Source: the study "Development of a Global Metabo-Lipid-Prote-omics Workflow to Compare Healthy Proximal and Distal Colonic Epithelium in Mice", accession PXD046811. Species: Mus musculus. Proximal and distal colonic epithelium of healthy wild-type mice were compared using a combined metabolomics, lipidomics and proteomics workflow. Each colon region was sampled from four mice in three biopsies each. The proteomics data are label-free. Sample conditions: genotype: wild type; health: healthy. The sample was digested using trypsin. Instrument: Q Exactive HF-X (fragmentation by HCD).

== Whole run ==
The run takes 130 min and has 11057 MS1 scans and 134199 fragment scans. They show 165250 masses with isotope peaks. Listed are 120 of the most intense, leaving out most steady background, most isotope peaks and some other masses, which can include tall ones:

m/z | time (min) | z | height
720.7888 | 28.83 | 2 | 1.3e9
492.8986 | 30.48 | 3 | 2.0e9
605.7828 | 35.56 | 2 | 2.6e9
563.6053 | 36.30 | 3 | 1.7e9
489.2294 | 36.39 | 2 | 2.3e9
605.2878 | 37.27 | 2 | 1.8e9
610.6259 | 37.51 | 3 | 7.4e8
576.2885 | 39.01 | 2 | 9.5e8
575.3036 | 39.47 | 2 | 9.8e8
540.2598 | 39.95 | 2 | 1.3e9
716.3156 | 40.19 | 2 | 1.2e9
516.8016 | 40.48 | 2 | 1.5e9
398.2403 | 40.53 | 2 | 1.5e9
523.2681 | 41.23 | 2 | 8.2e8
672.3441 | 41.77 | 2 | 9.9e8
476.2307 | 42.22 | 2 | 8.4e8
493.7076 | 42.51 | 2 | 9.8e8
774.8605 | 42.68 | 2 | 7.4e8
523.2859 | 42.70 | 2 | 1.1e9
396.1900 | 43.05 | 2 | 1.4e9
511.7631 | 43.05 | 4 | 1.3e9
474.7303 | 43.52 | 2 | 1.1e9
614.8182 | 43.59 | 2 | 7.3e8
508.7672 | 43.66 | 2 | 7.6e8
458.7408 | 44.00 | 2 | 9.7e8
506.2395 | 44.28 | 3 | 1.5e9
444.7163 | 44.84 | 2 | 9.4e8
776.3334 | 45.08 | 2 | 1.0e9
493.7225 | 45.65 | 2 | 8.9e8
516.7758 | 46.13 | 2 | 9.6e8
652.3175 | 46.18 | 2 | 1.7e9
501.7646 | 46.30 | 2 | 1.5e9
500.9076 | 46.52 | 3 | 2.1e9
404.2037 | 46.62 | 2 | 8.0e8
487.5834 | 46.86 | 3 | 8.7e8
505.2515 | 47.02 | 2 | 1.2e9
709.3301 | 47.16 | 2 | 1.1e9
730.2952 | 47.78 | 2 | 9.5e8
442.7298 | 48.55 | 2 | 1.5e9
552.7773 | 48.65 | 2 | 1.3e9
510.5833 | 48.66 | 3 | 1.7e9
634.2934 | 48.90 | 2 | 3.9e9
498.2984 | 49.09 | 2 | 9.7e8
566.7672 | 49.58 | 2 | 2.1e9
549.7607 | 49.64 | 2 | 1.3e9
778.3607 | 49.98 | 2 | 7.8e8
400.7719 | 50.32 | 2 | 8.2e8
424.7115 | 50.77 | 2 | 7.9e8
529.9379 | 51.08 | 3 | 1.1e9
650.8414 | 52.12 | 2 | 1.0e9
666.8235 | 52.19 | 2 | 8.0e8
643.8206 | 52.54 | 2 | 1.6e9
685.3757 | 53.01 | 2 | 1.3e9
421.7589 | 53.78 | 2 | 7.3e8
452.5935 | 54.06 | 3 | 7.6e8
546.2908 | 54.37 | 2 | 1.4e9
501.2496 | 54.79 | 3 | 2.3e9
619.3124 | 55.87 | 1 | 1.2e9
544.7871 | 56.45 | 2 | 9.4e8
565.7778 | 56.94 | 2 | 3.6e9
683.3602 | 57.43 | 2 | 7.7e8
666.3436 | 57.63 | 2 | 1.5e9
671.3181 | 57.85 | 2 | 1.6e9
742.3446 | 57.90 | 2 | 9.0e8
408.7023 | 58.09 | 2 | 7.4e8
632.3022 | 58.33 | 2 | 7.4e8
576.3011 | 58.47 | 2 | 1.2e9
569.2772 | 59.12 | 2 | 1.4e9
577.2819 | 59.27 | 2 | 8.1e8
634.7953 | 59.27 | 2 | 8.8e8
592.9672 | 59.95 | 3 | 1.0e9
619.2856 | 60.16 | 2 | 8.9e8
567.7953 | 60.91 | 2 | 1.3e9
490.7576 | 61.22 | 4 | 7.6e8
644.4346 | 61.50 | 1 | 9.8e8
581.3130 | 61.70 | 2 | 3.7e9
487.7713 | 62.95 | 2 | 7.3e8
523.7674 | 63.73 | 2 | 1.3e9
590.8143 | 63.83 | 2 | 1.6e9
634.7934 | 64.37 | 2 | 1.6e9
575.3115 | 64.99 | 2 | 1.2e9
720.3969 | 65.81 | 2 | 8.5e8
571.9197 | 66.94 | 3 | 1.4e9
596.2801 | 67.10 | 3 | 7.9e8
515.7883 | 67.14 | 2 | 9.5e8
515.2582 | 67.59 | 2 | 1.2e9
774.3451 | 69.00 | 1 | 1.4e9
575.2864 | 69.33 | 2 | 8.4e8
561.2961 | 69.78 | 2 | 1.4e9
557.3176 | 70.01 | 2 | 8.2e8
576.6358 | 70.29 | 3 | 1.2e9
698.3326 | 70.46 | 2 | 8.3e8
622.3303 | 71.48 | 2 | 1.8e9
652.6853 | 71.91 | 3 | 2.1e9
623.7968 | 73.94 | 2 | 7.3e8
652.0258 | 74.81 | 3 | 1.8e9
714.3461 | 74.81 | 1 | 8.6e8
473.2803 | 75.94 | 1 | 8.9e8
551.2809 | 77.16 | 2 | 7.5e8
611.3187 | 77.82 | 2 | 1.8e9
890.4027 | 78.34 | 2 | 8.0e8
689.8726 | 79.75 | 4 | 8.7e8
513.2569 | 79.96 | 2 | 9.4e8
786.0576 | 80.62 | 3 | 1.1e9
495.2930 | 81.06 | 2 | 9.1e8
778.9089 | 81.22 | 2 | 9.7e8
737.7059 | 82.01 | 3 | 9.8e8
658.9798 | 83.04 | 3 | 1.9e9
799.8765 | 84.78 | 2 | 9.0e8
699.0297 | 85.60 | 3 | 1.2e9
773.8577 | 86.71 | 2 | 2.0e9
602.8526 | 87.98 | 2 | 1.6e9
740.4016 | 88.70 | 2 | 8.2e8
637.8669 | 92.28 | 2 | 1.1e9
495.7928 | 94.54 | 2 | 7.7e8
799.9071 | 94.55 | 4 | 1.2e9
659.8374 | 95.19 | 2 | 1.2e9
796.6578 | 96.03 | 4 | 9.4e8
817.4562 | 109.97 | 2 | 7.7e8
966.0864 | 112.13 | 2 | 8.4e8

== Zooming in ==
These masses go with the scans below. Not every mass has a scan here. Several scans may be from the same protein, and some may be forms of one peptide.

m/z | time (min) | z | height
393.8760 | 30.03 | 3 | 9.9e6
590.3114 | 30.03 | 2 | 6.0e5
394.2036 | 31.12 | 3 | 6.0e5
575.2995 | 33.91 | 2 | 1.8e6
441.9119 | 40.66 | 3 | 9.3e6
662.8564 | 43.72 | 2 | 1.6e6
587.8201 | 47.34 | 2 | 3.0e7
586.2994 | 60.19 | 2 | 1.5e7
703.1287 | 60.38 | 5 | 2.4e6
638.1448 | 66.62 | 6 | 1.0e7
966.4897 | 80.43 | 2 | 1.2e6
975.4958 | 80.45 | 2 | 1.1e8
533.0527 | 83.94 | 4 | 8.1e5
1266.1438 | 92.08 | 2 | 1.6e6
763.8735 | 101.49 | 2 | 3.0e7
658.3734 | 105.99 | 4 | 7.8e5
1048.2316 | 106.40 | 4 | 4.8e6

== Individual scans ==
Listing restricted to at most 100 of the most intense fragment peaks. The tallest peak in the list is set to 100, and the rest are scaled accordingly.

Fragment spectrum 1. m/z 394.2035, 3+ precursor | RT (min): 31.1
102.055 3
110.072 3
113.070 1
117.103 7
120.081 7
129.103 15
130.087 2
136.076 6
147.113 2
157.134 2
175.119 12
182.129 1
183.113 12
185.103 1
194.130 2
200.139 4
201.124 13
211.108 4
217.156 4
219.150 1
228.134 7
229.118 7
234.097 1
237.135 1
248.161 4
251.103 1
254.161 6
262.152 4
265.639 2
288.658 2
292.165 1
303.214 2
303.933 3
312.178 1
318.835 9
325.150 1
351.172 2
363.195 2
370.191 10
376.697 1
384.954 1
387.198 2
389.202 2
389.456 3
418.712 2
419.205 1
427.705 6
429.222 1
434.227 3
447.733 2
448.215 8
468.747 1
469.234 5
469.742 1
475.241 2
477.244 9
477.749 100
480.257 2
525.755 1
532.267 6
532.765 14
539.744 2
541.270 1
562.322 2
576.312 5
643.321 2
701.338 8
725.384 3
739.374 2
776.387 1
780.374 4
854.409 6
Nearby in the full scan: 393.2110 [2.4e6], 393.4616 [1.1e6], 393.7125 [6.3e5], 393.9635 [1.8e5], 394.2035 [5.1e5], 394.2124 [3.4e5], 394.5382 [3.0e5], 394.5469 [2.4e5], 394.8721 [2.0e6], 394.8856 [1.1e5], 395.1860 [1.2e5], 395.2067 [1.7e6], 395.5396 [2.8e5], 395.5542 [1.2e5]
Leading candidate: VQVN(+0.98)YKGESR (prob. 99%)
Fragment annotation:
  102.055 imm E
  136.076 imm Y
  175.119 y1
  200.139 a2
  211.108 b2-NH3
  228.134 b2
  262.152 y2
  288.658 y5++
  370.191 y6++
  387.198 b7-NH3++
  427.705 y7++
  448.215 y4
  477.244 y8++
  532.267 y9-H2O++
  541.270 y9++
  576.312 y5
  739.374 y6
  854.409 y7

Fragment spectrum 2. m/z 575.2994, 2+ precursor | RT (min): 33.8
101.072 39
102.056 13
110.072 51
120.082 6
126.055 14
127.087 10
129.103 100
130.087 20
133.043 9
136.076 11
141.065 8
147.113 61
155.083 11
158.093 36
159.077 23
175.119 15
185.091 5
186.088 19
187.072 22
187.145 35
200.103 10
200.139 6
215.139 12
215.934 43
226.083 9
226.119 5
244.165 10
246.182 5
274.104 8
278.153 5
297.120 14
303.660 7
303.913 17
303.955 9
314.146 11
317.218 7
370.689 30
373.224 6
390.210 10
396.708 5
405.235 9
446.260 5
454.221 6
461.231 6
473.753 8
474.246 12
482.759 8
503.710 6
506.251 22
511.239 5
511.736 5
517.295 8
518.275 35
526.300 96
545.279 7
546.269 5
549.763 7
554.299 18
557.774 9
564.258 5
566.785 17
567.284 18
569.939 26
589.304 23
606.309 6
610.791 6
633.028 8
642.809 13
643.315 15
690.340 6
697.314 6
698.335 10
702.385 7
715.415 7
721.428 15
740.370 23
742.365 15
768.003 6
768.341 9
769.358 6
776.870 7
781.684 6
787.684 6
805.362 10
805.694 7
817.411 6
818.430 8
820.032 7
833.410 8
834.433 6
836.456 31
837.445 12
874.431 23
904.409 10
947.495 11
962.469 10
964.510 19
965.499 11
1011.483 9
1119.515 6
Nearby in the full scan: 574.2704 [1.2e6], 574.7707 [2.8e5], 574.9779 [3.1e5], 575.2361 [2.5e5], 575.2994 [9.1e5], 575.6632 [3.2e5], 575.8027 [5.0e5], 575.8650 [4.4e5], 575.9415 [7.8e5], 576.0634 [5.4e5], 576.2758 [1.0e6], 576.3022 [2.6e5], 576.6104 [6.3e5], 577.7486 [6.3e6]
Leading candidate: NAQDFKEAVK (prob. 99%)
Fragment annotation:
  101.072 imm Q
  102.056 imm E
  120.082 imm F
  129.103 y1-H2O
  130.087 y1-NH3
  147.113 y1
  158.093 a2
  186.088 b2
  246.182 y2
  297.120 b3-NH3
  314.146 b3
  317.218 y3
  446.260 y4
  473.753 y8-H2O++
  474.246 y8-NH3++
  482.759 y8++
  518.275 y9++
  566.785 p-NH3++
  567.284 p-NH3++ isotope
  721.428 y6
  836.456 y7
  904.409 b8
  964.510 y8

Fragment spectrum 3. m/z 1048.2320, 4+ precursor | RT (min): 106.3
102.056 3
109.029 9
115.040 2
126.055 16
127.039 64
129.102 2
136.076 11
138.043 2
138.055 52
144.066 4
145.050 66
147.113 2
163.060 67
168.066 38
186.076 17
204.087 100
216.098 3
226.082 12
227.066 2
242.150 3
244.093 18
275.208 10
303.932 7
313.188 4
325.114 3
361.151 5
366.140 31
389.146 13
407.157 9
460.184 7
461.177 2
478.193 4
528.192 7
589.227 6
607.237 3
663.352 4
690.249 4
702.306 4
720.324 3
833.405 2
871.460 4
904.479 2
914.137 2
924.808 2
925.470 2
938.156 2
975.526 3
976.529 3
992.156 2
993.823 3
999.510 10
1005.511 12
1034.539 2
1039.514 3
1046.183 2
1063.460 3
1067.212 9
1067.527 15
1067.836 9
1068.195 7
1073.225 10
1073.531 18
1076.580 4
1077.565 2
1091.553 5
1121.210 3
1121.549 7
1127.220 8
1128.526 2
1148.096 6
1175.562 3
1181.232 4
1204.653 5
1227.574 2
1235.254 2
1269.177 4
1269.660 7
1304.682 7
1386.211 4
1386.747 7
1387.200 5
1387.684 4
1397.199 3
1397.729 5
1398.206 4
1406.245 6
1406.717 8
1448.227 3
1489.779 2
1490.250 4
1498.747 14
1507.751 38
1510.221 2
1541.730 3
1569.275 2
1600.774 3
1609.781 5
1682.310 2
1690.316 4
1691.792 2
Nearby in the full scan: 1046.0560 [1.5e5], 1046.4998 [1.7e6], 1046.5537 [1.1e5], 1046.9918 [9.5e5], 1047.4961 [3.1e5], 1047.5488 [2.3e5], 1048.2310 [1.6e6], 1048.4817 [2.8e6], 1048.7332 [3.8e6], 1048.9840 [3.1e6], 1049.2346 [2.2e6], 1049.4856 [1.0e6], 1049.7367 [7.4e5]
Leading candidate: ENYAELLDDGFLKN(+1378.48)ITAQIC(+57.02)IDKK (prob. 90%)
Fragment annotation:
  102.056 a1
  129.102 y1-H2O
  136.076 imm Y
  138.055 HexNAc fragment oxonium
  144.066 HexNAc fragment oxonium
  147.113 y1
  168.066 HexNAc-2H2O oxonium
  186.076 HexNAc-H2O oxonium
  204.087 HexNAc oxonium
  216.098 a2
  226.082 b2-H2O
  227.066 b2-NH3
  242.150 int QI
  244.093 b2
  275.208 y2
  313.188 int AQI
  366.140 HexHexNAc oxonium
  389.146 b3-H2O
  407.157 b3
  460.184 b4-H2O
  478.193 b4
  528.192 Hex2HexNAc oxonium
  589.227 b5-H2O
  607.237 b5
  663.352 y5
  702.306 b6-H2O
  720.324 b6
  833.405 b7
  975.526 y8
  976.529 y8 isotope
  1005.511 Y1+++
  1063.460 b9
  1076.580 y9
  1127.220 Y3+++
  1181.232 Y4+++
  1235.254 Y5+++
  1507.751 Y1++
  1690.316 Y3++

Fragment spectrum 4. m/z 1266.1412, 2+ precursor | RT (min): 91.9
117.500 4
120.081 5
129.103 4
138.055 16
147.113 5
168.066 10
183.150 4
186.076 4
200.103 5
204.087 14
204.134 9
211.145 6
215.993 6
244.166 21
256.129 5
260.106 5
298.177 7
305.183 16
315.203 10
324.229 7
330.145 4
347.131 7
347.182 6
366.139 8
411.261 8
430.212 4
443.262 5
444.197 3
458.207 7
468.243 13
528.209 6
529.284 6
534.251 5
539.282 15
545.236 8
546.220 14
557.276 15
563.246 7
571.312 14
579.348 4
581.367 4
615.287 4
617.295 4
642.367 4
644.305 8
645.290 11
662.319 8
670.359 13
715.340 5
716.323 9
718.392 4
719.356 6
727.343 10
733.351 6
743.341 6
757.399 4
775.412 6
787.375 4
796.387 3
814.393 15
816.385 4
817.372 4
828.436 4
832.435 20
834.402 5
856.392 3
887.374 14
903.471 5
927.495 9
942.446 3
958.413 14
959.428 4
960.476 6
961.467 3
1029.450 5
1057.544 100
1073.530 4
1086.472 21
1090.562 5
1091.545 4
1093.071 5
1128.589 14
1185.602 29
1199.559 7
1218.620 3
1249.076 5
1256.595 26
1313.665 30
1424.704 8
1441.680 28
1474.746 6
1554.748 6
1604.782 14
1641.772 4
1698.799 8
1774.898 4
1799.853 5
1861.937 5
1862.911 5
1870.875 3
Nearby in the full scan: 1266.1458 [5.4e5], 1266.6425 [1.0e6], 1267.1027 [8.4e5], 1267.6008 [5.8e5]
Leading candidate: VC(+57.02)SPIISGLYQGAGAPGAGGFGAQAPK (prob. 99%)
Fragment annotation:
  120.081 imm F
  129.103 y1-H2O
  147.113 y1
  183.150 int PI-CO
  211.145 int PI
  244.166 y2
  260.106 b2
  298.177 y3-NH3
  315.203 y3
  324.229 int PII
  411.261 int SPII
  443.262 y4
  444.197 b4
  458.207 int C(+57.02)SPI
  529.284 a5
  557.276 b5
  581.367 int PIISGL
  642.367 a6
  670.359 b6
  718.392 y7
  757.399 b7
  775.412 y8
  832.435 y9
  903.471 y10
  927.495 b9
  1057.544 y12
  1090.562 b10
  1093.071 y24++
  1128.589 y13
  1185.602 y14
  1218.620 b11
  1313.665 y16
  1424.704 y17-NH3
  1474.746 b15
  1554.748 b16-NH3
  1604.782 y18
  1774.898 y20
  1861.937 y21
Probable second peptide in the scan: QAFTDVATGSLGQGLGAAC(+57.02)GMAYTGK/2 at m/z 1266.60, with b2 200.103, y2 204.134, y3 305.183, y4 468.243, y5 539.282, b5 563.246, b6 662.319, y7 727.343, b7 733.351, b8 834.402, y8 887.374, y9 958.413, y10 1029.450, y11 1086.472, b11 1091.545, y12 1199.559, y17 1641.772, y18 1698.799, y19 1799.853, y20 1870.875

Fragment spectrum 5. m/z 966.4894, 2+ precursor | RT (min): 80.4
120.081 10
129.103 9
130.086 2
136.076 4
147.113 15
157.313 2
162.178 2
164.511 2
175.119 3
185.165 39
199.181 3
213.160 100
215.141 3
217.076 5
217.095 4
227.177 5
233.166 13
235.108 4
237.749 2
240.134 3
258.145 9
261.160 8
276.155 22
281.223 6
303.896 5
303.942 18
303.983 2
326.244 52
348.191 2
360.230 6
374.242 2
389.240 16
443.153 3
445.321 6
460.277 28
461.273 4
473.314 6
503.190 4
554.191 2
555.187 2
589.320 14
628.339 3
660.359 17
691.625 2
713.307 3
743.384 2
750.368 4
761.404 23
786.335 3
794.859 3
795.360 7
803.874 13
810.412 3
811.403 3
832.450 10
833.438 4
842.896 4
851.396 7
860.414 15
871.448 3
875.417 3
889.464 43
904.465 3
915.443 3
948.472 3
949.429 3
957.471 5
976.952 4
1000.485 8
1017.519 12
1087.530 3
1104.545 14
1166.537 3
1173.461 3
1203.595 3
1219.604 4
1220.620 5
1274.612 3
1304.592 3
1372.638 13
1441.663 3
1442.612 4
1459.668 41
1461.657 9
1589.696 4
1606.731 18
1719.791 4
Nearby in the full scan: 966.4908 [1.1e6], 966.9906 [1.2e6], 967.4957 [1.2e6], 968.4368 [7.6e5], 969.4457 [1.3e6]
Leading candidate: VLLFSD(-18.01)GNSQGATAEAIEK (prob. 85%) / something unlisted (prob. 15%)
Fragment annotation:
  120.081 imm F
  129.103 y1-H2O
  130.086 y1-NH3
  147.113 y1
  185.165 a2
  199.181 int LL-CO
  213.160 b2
  227.177 int LL
  233.166 int LF-CO
  235.108 int FS
  258.145 y2-H2O
  261.160 int LF
  276.155 y2
  326.244 b3
  348.191 int LFS
  374.242 int LLF
  389.240 y3
  445.321 a4
  460.277 y4
  461.273 int LLFS
  473.314 b4
  589.320 y5
  660.359 y6
  761.404 y7
  794.859 y16-H2O++
  795.360 y16-NH3++
  803.874 y16++
  810.412 b8-H2O
  811.403 b8-NH3
  832.450 y8
  860.414 y17++
  871.448 y9-H2O
  889.464 y9
  1017.519 y10
  1087.530 y11-NH3
  1104.545 y11
  1372.638 y14
  1441.663 y15-H2O
  1459.668 y15
  1589.696 y16-NH3
  1606.731 y16

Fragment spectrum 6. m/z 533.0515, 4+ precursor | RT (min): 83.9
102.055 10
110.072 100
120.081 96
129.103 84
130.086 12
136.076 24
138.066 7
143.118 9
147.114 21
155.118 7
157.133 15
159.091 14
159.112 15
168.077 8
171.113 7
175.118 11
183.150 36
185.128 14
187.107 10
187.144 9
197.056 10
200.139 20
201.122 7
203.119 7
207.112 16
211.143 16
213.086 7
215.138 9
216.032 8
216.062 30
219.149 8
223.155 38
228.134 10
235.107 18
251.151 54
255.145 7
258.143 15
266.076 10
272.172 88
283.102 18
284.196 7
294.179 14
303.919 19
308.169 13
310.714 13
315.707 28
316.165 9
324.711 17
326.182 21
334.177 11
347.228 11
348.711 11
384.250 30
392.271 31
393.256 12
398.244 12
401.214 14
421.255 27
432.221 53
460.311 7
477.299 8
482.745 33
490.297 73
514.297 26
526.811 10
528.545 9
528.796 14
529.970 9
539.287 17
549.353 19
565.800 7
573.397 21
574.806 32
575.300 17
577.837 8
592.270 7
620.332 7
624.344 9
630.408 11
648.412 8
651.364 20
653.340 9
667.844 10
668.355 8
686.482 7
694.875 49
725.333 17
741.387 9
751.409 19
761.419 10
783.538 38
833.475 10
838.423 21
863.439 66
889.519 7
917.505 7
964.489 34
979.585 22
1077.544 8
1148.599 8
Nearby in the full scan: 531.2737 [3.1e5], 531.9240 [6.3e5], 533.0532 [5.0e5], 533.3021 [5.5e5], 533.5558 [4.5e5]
Leading candidate: HLGIKVFSVAITPDHLEPR (prob. 99%)
Fragment annotation:
  102.055 imm E
  110.072 imm H
  120.081 imm F
  143.118 int LG-CO
  157.133 int AI-CO
  159.112 int SV-CO
  171.113 int LG
  175.118 y1
  185.128 int AI
  187.107 int SV
  187.144 int IT-CO
  207.112 int FS-CO
  213.086 int PD
  215.138 int IT
  223.155 a2
  235.107 int FS
  251.151 b2
  255.145 y2-NH3
  258.143 int SVA
  272.172 y2
  284.196 int LGI
  308.169 b3
  315.707 b6-H2O++
  316.165 int VFS-H2O
  324.711 b6++
  326.182 y5++
  334.177 int VFS
  398.244 b7++
  401.214 y3
  421.255 b4
  432.221 y7++
  482.745 y8++
  514.297 y4
  526.811 b10++
  528.545 p-H2O++++
  528.796 p-NH3++++
  539.287 y9++
  549.353 b5
  565.800 y10-H2O++
  574.806 y10++
  592.270 int PDHLE
  624.344 y11++
  630.408 b6-H2O
  648.412 b6
  651.364 y5
  667.844 y12++
  741.387 y13++
  863.439 y7
  964.489 y8
  1148.599 y10

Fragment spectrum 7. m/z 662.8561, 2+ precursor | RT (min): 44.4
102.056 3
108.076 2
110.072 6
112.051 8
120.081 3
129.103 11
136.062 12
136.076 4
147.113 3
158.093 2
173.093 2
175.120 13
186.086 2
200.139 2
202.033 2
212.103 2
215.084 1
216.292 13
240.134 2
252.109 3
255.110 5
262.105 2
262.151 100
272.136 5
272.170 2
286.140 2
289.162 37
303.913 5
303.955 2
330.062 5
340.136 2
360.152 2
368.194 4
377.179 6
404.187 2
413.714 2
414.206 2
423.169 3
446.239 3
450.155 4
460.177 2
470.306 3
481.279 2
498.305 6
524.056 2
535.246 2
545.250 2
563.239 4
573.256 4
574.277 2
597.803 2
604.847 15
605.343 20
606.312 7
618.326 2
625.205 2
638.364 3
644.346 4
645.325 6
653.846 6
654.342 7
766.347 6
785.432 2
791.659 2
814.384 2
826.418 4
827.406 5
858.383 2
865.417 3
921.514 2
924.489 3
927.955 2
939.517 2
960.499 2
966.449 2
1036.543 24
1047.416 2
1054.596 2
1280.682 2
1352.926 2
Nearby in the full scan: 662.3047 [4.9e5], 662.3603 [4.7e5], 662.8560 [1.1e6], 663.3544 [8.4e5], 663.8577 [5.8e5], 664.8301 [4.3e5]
Leading candidate: DRLLPPTQN(+0.98)NR (prob. 99%)
Fragment annotation:
  158.093 y1-NH3
  175.120 y1
  255.110 b2-NH3
  272.136 b2
  289.162 y2
  368.194 b3-NH3
  404.187 y3
  414.206 y7++
  481.279 b4-NH3
  498.305 b4
  605.343 y10++
  653.846 p-H2O++
  654.342 p-NH3++
  827.406 y7
  921.514 b8
  1036.543 b9

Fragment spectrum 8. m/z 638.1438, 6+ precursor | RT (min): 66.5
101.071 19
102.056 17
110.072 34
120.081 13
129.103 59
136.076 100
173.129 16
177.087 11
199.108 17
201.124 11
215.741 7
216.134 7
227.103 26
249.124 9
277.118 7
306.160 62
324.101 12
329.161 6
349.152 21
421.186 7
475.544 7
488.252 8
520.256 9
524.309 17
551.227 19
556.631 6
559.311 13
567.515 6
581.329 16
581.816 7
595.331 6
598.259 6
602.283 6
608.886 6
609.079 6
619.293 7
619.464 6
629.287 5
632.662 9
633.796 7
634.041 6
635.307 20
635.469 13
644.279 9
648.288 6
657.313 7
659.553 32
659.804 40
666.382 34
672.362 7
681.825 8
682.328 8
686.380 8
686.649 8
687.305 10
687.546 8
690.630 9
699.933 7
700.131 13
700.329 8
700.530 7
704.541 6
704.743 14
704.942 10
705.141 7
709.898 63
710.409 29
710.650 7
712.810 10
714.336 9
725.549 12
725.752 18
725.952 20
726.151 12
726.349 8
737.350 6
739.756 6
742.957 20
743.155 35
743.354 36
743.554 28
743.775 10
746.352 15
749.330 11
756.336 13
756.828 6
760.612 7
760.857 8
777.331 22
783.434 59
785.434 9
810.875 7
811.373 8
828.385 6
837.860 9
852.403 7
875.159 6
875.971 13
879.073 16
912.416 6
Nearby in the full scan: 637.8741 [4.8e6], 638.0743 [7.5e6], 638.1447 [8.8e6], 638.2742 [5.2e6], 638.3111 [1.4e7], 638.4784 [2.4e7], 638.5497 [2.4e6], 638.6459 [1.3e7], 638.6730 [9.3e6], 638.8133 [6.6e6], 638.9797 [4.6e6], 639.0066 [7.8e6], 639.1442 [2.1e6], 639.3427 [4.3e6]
Leading candidate: LSKDELVKFEPGQSHAGVVQYSHNQMQEHVDMR (prob. 90%)
Fragment annotation:
  101.071 imm Q
  102.056 imm E
  110.072 imm H
  120.081 imm F
  136.076 imm Y
  173.129 a2
  201.124 b2
  306.160 y2
  329.161 y5++
  349.152 y8+++
  421.186 y3
  475.544 y11+++
  520.256 y4
  595.331 b10++
  619.293 y32^6
  619.464 y32^6 isotope
  635.307 p-NH3^6
  635.469 p-NH3^6 isotope
  644.279 y10++
  657.313 y5
  672.362 b12++
  686.380 b6
  686.649 y17+++
  712.810 y11++
  756.336 y12++
  785.434 b7
  837.860 y13++
  879.073 y23+++

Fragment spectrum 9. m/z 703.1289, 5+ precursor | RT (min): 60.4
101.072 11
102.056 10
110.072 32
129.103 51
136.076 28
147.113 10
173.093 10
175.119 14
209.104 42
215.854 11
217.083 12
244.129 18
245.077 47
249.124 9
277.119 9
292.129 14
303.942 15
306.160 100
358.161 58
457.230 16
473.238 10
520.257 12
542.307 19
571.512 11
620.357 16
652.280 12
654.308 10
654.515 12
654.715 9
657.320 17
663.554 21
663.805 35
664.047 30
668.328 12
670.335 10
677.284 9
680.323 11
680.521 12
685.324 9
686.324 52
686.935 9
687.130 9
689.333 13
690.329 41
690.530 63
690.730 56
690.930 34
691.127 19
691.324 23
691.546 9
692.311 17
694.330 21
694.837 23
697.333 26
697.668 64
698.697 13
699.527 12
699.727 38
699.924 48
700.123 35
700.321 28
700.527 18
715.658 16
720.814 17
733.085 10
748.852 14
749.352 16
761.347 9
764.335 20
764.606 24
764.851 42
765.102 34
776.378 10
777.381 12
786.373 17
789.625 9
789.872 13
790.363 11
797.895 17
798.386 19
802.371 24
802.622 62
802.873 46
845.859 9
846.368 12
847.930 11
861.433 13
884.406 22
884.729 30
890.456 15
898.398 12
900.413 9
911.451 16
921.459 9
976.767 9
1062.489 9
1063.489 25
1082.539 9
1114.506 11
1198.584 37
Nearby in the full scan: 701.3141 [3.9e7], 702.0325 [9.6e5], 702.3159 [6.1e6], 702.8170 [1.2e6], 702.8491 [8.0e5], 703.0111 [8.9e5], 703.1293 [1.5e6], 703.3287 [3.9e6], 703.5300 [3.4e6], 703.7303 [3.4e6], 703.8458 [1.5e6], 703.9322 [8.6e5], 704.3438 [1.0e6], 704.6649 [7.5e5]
Against scan 8, the neutral mass is about 312.21 Da lighter. Recurring here: that scan's y2, y4 and y5.
Leading candidate: DELVKFEPGQSHAGVVQYSHNQM(+15.99)QEHVDMR (prob. 99%)
Fragment annotation:
  101.072 imm Q
  102.056 imm E
  110.072 imm H
  136.076 imm Y
  175.119 y1
  217.083 a2
  245.077 b2
  306.160 y2
  358.161 b3
  457.230 b4
  520.257 y4
  652.280 y10++
  657.320 y5
  690.329 p-CH4SO^5
  690.530 p-CH4SO^5 isotope
  690.730 p-CH4SO^5 2nd isotope
  690.930 p-CH4SO^5 3rd isotope
  699.527 p-H2O^5
  699.727 p-NH3^5
  699.924 p-NH3^5 isotope
  700.123 p-NH3^5 2nd isotope
  700.321 p-NH3^5 3rd isotope
  715.658 y18+++
  720.814 y11++
  761.347 y19+++
  764.335 y12++
  790.363 y20+++
  797.895 b15++
  845.859 y13++
  846.368 y13++ isotope
  861.433 b7
  884.406 y23+++
  911.451 b17++

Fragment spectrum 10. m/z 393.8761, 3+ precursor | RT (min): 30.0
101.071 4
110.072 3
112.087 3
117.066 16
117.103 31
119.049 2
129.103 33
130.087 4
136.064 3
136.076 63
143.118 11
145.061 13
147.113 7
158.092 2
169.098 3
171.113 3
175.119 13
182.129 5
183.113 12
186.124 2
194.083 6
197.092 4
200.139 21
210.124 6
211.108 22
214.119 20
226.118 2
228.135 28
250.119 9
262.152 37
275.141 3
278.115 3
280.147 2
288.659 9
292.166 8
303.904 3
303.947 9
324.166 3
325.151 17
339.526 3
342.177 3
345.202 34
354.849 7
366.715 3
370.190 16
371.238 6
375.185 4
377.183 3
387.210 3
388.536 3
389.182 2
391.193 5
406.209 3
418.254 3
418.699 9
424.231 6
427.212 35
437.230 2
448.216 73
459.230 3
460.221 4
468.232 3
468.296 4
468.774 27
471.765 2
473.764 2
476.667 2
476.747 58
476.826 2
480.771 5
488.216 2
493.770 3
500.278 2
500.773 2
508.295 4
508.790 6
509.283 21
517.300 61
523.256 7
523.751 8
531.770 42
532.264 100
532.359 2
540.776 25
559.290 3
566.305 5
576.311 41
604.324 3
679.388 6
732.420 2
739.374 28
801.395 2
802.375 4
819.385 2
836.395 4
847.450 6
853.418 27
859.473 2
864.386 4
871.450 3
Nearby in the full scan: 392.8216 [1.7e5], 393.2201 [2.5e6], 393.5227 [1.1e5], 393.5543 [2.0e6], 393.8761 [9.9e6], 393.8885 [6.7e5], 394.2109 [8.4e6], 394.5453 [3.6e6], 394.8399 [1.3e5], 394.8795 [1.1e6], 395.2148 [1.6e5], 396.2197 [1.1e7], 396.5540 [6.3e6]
Relative to scan 1, this peptide measures about 0.98 Da lighter. The peaks in common include scan 1's b2, y1, y2, y4, y5, y5++, y6 and y6++. Moved by the same mass, divided by the ion's charge: scan 1's y7 to 853.418, y7++ to 427.212, y8++ to 476.747, y9++ to 540.776.
Leading candidate: VQVNYKGESR (prob. 99%)
Fragment annotation:
  101.071 imm Q
  112.087 imm R-NH3
  136.076 imm Y
  158.092 y1-NH3
  175.119 y1
  186.124 int KG
  200.139 a2
  210.124 b2-H2O
  211.108 b2-NH3
  214.119 int VN
  228.135 b2
  250.119 int NY-CO
  262.152 y2
  278.115 int NY
  280.147 y5-NH3++
  288.659 y5++
  292.166 int YK
  342.177 int QVN
  370.190 y6++
  377.183 int VNY
  391.193 y3
  406.209 int NYK
  418.699 y7-NH3++
  427.212 y7++
  448.216 y4
  468.232 y8-NH3++
  476.747 y8++
  531.770 y9-H2O++
  532.264 y9-NH3++
  540.776 y9++
  559.290 y5-NH3
  576.311 y5
  739.374 y6
  836.395 y7-NH3
  853.418 y7

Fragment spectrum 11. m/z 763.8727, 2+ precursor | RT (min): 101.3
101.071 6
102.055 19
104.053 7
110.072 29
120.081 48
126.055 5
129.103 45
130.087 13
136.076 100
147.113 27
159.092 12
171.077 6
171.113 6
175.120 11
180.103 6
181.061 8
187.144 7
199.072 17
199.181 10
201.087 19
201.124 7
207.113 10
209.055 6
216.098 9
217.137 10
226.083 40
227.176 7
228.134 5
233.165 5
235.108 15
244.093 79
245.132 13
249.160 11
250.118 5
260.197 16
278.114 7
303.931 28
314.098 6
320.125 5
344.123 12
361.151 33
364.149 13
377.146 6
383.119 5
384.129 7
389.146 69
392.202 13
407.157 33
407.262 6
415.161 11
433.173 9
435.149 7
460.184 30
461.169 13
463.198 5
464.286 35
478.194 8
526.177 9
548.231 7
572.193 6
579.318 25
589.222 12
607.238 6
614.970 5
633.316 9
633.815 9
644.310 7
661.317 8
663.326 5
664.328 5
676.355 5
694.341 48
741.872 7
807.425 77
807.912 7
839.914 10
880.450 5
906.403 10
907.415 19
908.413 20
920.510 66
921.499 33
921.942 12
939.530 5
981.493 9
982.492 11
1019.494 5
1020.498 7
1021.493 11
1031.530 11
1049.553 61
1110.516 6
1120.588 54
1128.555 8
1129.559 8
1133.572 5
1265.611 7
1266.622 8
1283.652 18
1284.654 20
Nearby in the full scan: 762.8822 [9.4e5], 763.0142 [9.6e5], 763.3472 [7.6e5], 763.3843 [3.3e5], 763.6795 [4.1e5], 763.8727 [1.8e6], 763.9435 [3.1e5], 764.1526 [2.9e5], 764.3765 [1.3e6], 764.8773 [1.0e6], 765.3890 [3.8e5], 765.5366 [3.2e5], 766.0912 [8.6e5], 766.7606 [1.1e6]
Leading candidate: ENYAELLDDGFLK (prob. 99%)
Fragment annotation:
  102.055 a1
  120.081 imm F
  129.103 y1-H2O
  130.087 y1-NH3
  136.076 imm Y
  147.113 y1
  199.181 int LL-CO
  201.087 int AE
  207.113 int YA-CO
  216.098 a2
  226.083 b2-H2O
  227.176 int LL
  235.108 int YA
  244.093 b2
  250.118 int NY-CO
  260.197 y2
  278.114 int NY
  320.125 int DGF
  364.149 int YAE
  389.146 b3-H2O
  407.157 b3
  407.262 y3
  435.149 int DDGF
  460.184 b4-H2O
  461.169 b4-NH3
  464.286 y4
  478.194 b4
  579.318 y5
  589.222 b5-H2O
  607.238 b5
  633.815 y11-NH3++
  694.341 y6
  807.425 y7
  920.510 y8
  1049.553 y9
  1120.588 y10
  1266.622 y11-NH3
  1283.652 y11
  1284.654 y11 isotope

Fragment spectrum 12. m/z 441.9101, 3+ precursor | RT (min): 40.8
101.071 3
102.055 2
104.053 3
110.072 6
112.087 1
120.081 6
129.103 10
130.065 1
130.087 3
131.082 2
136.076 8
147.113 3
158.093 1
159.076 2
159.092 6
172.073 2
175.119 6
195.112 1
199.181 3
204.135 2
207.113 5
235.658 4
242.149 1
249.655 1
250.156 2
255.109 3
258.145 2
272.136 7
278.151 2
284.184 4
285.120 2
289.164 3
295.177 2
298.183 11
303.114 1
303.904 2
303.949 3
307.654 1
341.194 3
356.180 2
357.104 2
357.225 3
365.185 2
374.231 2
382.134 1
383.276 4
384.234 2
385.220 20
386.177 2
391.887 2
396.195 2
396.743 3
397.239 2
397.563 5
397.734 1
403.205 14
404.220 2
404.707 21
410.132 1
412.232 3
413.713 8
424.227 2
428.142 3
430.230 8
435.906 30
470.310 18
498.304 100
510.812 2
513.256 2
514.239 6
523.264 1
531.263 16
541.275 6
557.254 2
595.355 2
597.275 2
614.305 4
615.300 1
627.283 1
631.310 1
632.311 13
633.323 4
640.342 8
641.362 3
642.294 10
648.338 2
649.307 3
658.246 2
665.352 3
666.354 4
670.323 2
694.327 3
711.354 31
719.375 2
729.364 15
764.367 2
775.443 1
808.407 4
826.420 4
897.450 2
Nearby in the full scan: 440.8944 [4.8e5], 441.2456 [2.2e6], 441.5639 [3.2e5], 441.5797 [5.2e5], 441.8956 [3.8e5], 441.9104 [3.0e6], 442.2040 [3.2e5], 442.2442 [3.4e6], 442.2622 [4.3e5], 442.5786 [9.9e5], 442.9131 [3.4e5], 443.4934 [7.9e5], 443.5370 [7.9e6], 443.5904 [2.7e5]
Relative to scan 7, this peptide measures about 0.99 Da lighter. The peaks in common include scan 7's b2, b4, y1 and y2. Moved by the same mass, divided by the ion's charge: scan 7's y3 to 403.205, y7 to 826.420, y7++ to 413.713.
Leading candidate: DRLLPPTQNNR (prob. 99%)
Fragment annotation:
  101.071 imm Q
  112.087 imm R-NH3
  158.093 y1-NH3
  175.119 y1
  195.112 int PP
  249.655 b4++
  255.109 b2-NH3
  272.136 b2
  289.164 y2
  298.183 b5++
  307.654 y5-H2O++
  356.180 y6-H2O++
  357.225 a3
  365.185 y6++
  383.276 int RLL
  385.220 b3
  386.177 y3-NH3
  403.205 y3
  404.707 y7-H2O++
  413.713 y7++
  435.906 p-H2O+++
  470.310 a4
  498.304 b4
  513.256 y4-H2O
  514.239 y4-NH3
  531.263 y4
  595.355 b5
  614.305 y5-H2O
  632.311 y5
  711.354 y6-H2O
  729.364 y6
  775.443 b7-H2O
  808.407 y7-H2O
  826.420 y7

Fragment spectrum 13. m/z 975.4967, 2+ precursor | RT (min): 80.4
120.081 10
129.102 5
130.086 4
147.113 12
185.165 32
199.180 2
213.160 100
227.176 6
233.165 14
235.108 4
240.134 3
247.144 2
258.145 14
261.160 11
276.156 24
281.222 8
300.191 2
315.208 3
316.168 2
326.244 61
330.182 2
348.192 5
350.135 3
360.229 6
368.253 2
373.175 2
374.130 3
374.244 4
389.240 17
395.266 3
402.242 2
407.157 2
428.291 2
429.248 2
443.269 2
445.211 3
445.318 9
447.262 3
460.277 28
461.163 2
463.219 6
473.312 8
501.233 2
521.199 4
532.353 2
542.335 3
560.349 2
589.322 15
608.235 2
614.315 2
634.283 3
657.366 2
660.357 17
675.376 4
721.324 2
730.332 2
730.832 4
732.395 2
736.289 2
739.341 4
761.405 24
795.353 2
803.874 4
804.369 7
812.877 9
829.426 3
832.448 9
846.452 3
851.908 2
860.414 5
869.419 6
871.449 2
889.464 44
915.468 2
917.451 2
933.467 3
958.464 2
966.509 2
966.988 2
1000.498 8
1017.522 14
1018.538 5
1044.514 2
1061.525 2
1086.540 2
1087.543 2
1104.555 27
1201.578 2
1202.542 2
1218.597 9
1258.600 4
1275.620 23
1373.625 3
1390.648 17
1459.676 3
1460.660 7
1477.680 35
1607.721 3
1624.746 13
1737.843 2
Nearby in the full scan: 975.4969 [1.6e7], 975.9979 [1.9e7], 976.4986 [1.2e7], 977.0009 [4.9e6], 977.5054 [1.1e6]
Relative to scan 5, this peptide measures about 18.01 Da heavier. The peaks in common include scan 5's y4, y5, y6, y7, y8, y9, y10 and y11. Moved by the same mass, divided by the ion's charge: that scan's y14 to 1390.648, y15 to 1477.680, y16 to 1624.746, y16++ to 812.877, y17++ to 869.419.
Leading candidate: VLLFSDGNSQGATAEAIEK (prob. 99%)
Fragment annotation:
  120.081 imm F
  129.102 y1-H2O
  130.086 y1-NH3
  147.113 y1
  185.165 a2
  199.180 int LL-CO
  213.160 b2
  227.176 int LL
  233.165 int LF-CO
  235.108 int FS
  258.145 y2-H2O
  261.160 int LF
  276.156 y2
  326.244 b3
  330.182 int LFS-H2O
  348.192 int LFS
  350.135 int FSD
  373.175 int ATAE
  374.130 int SDGN
  374.244 int LLF
  389.240 y3
  407.157 int FSDG
  445.318 a4
  460.277 y4
  463.219 int LFSD
  473.312 b4
  532.353 a5
  542.335 b5-H2O
  560.349 b5
  589.322 y5
  657.366 b6-H2O
  660.357 y6
  675.376 b6
  730.332 y15-H2O++
  730.832 y15-NH3++
  732.395 b7
  739.341 y15++
  761.405 y7
  803.874 y16-H2O++
  804.369 y16-NH3++
  812.877 y16++
  832.448 y8
  860.414 y17-H2O++
  869.419 y17++
  871.449 y9-H2O
  889.464 y9
  917.451 y18-NH3++
  933.467 b9
  966.988 p-NH3++
  1000.498 y10-NH3
  1017.522 y10
  1061.525 b10
  1086.540 y11-H2O
  1087.543 y11-H2O isotope
  1104.555 y11
  1201.578 y12-NH3
  1218.597 y12
  1258.600 y13-NH3
  1275.620 y13
  1373.625 y14-NH3
  1390.648 y14
  1459.676 y15-H2O
  1460.660 y15-NH3
  1477.680 y15
  1607.721 y16-NH3
  1624.746 y16
  1737.843 y17

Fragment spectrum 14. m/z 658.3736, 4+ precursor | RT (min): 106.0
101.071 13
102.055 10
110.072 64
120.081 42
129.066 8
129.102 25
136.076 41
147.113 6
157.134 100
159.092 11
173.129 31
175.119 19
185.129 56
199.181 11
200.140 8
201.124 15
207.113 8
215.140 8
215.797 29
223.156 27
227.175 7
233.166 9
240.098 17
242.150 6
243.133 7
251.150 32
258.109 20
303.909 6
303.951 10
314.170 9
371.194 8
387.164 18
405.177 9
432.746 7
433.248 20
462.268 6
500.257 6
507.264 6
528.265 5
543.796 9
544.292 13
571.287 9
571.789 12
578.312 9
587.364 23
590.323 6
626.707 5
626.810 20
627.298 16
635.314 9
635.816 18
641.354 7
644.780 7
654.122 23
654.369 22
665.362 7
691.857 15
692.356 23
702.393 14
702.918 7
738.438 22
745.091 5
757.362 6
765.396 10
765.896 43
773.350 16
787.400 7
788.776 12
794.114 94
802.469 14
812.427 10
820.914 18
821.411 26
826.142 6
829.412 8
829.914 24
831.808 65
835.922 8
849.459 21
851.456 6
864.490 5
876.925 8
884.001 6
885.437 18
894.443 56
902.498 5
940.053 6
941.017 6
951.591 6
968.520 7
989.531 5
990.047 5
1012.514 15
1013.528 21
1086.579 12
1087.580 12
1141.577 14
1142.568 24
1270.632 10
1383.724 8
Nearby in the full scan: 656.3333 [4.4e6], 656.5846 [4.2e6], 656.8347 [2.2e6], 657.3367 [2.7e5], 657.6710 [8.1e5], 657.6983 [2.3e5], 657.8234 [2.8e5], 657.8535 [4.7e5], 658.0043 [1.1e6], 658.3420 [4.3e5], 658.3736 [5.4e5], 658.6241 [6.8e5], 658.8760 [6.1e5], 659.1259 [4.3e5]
Leading candidate: HLFRVPNYQALLRGVLYQTVSR (prob. 99%)
Fragment annotation:
  101.071 imm Q
  110.072 imm H
  120.081 imm F
  136.076 imm Y
  175.119 y1
  223.156 a2
  251.150 b2
  432.746 b7++
  433.248 int GVLY
  462.268 y4
  578.312 b9++
  590.323 y5
  626.707 b16+++
  654.122 p-NH3++++
  654.369 p-NH3++++ isotope
  702.918 y12++
  738.438 y13++
  745.091 y19+++
  794.114 y20+++
  802.469 y14++
  831.808 y21+++
  864.490 b7
  884.001 y15++
  941.017 y16++
Probable second peptide in the scan: ALEQFLQEYFDGNLKR/3 at m/z 657.67, with b2 185.129, b3 314.170, y5 587.364, y6 702.393, y7 849.459

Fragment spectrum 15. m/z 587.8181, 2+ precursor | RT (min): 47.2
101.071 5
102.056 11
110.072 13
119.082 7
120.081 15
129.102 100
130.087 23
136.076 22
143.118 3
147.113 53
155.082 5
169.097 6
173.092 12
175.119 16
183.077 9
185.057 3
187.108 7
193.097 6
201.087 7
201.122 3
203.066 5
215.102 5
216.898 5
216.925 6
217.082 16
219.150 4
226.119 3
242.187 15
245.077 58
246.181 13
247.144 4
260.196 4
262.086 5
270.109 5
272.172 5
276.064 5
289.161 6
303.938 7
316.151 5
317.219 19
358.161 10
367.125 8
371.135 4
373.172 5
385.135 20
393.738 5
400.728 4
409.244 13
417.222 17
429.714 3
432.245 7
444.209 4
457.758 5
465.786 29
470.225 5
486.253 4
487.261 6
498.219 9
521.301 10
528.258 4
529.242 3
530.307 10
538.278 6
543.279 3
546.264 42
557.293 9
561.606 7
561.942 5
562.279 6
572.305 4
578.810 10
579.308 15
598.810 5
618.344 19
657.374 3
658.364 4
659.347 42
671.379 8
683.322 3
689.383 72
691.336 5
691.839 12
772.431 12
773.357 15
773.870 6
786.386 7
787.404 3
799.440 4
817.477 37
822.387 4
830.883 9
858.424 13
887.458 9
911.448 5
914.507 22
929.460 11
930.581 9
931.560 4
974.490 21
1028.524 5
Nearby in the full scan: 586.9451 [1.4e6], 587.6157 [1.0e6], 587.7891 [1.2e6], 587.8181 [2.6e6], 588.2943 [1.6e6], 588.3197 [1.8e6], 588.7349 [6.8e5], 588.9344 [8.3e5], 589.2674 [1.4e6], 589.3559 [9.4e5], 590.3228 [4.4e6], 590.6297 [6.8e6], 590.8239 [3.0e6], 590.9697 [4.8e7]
Leading candidate: DELKASVDAVK (prob. 99%)
Fragment annotation:
  102.056 imm E
  129.102 y1-H2O
  130.087 y1-NH3
  147.113 y1
  169.097 int SV-H2O
  187.108 int SV
  215.102 int VD
  217.082 a2
  242.187 int LK
  245.077 b2
  246.181 y2
  317.219 y3
  358.161 b3
  373.172 int ASVD
  400.728 y8-NH3++
  409.244 y8++
  429.714 b8++
  432.245 y4
  465.786 y9++
  486.253 b4
  521.301 y10-H2O++
  530.307 y10++
  557.293 b5
  578.810 p-H2O++
  579.308 p-NH3++
  618.344 y6
  671.379 y7-H2O
  689.383 y7
  817.477 y8
  858.424 b8
  911.448 b9-H2O
  929.460 b9
  1028.524 b10
Probable second peptide in the scan: EASDLLEQNR/2 at m/z 587.79, with y1 175.119, b2 201.087, y2 289.161, y3 417.222, y4 546.264, y5 659.347, y6 772.431, y7 887.458, y8 974.490

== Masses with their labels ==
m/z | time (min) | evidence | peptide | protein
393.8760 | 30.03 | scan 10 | VQVNYKGESR | Hspa1a (or a close relative)
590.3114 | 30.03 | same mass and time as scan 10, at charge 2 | VQVNYKGESR | Hspa1a (or a close relative)
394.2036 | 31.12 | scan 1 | VQVN(+0.98)YKGESR | Hspa1a (or a close relative)
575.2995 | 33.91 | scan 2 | NAQDFKEAVK | Col6a1
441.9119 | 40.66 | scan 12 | DRLLPPTQNNR | Col6a1
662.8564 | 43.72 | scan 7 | DRLLPPTQN(+0.98)NR | Col6a1
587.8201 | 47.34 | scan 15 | DELKASVDAVK | Col6a1
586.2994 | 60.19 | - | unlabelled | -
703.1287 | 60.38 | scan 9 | DELVKFEPGQSHAGVVQYSHNQM(+15.99)QEHVDMR | Col6a1
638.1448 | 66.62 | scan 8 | LSKDELVKFEPGQSHAGVVQYSHNQMQEHVDMR | Col6a1
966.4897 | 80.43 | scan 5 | VLLFSD(-18.01)GNSQGATAEAIEK | Col6a1
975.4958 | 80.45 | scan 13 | VLLFSDGNSQGATAEAIEK | Col6a1
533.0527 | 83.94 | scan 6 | HLGIKVFSVAITPDHLEPR | Col6a1
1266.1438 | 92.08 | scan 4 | VC(+57.02)SPIISGLYQGAGAPGAGGFGAQAPK | Hspa1a
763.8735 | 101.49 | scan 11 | ENYAELLDDGFLK | Col6a1
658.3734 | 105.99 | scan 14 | HLFRVPNYQALLRGVLYQTVSR | Col6a1
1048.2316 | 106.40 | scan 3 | ENYAELLDDGFLKN(+1378.48)ITAQIC(+57.02)IDKK | Col6a1

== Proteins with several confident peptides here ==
- Scans 1, 4 and 10: 2 peptides of Heat shock 70 kDa protein 1A (Hspa1a, Q61696). These scans cover residues 103-112 and 602-628 of its 641 residues. 1 of the peptides could also come from a close relative.
- Scans 2, 3, 5, 6, 7, 8, 9, 11, 12, 13, 14 and 15: 10 peptides of Collagen alpha-1(VI) chain (Col6a1, Q04857). These scans cover residues 110-120, 180-198, 644-676, 682-691, 711-721, 788-811, 936-954 and 999-1020 of its 1025 residues.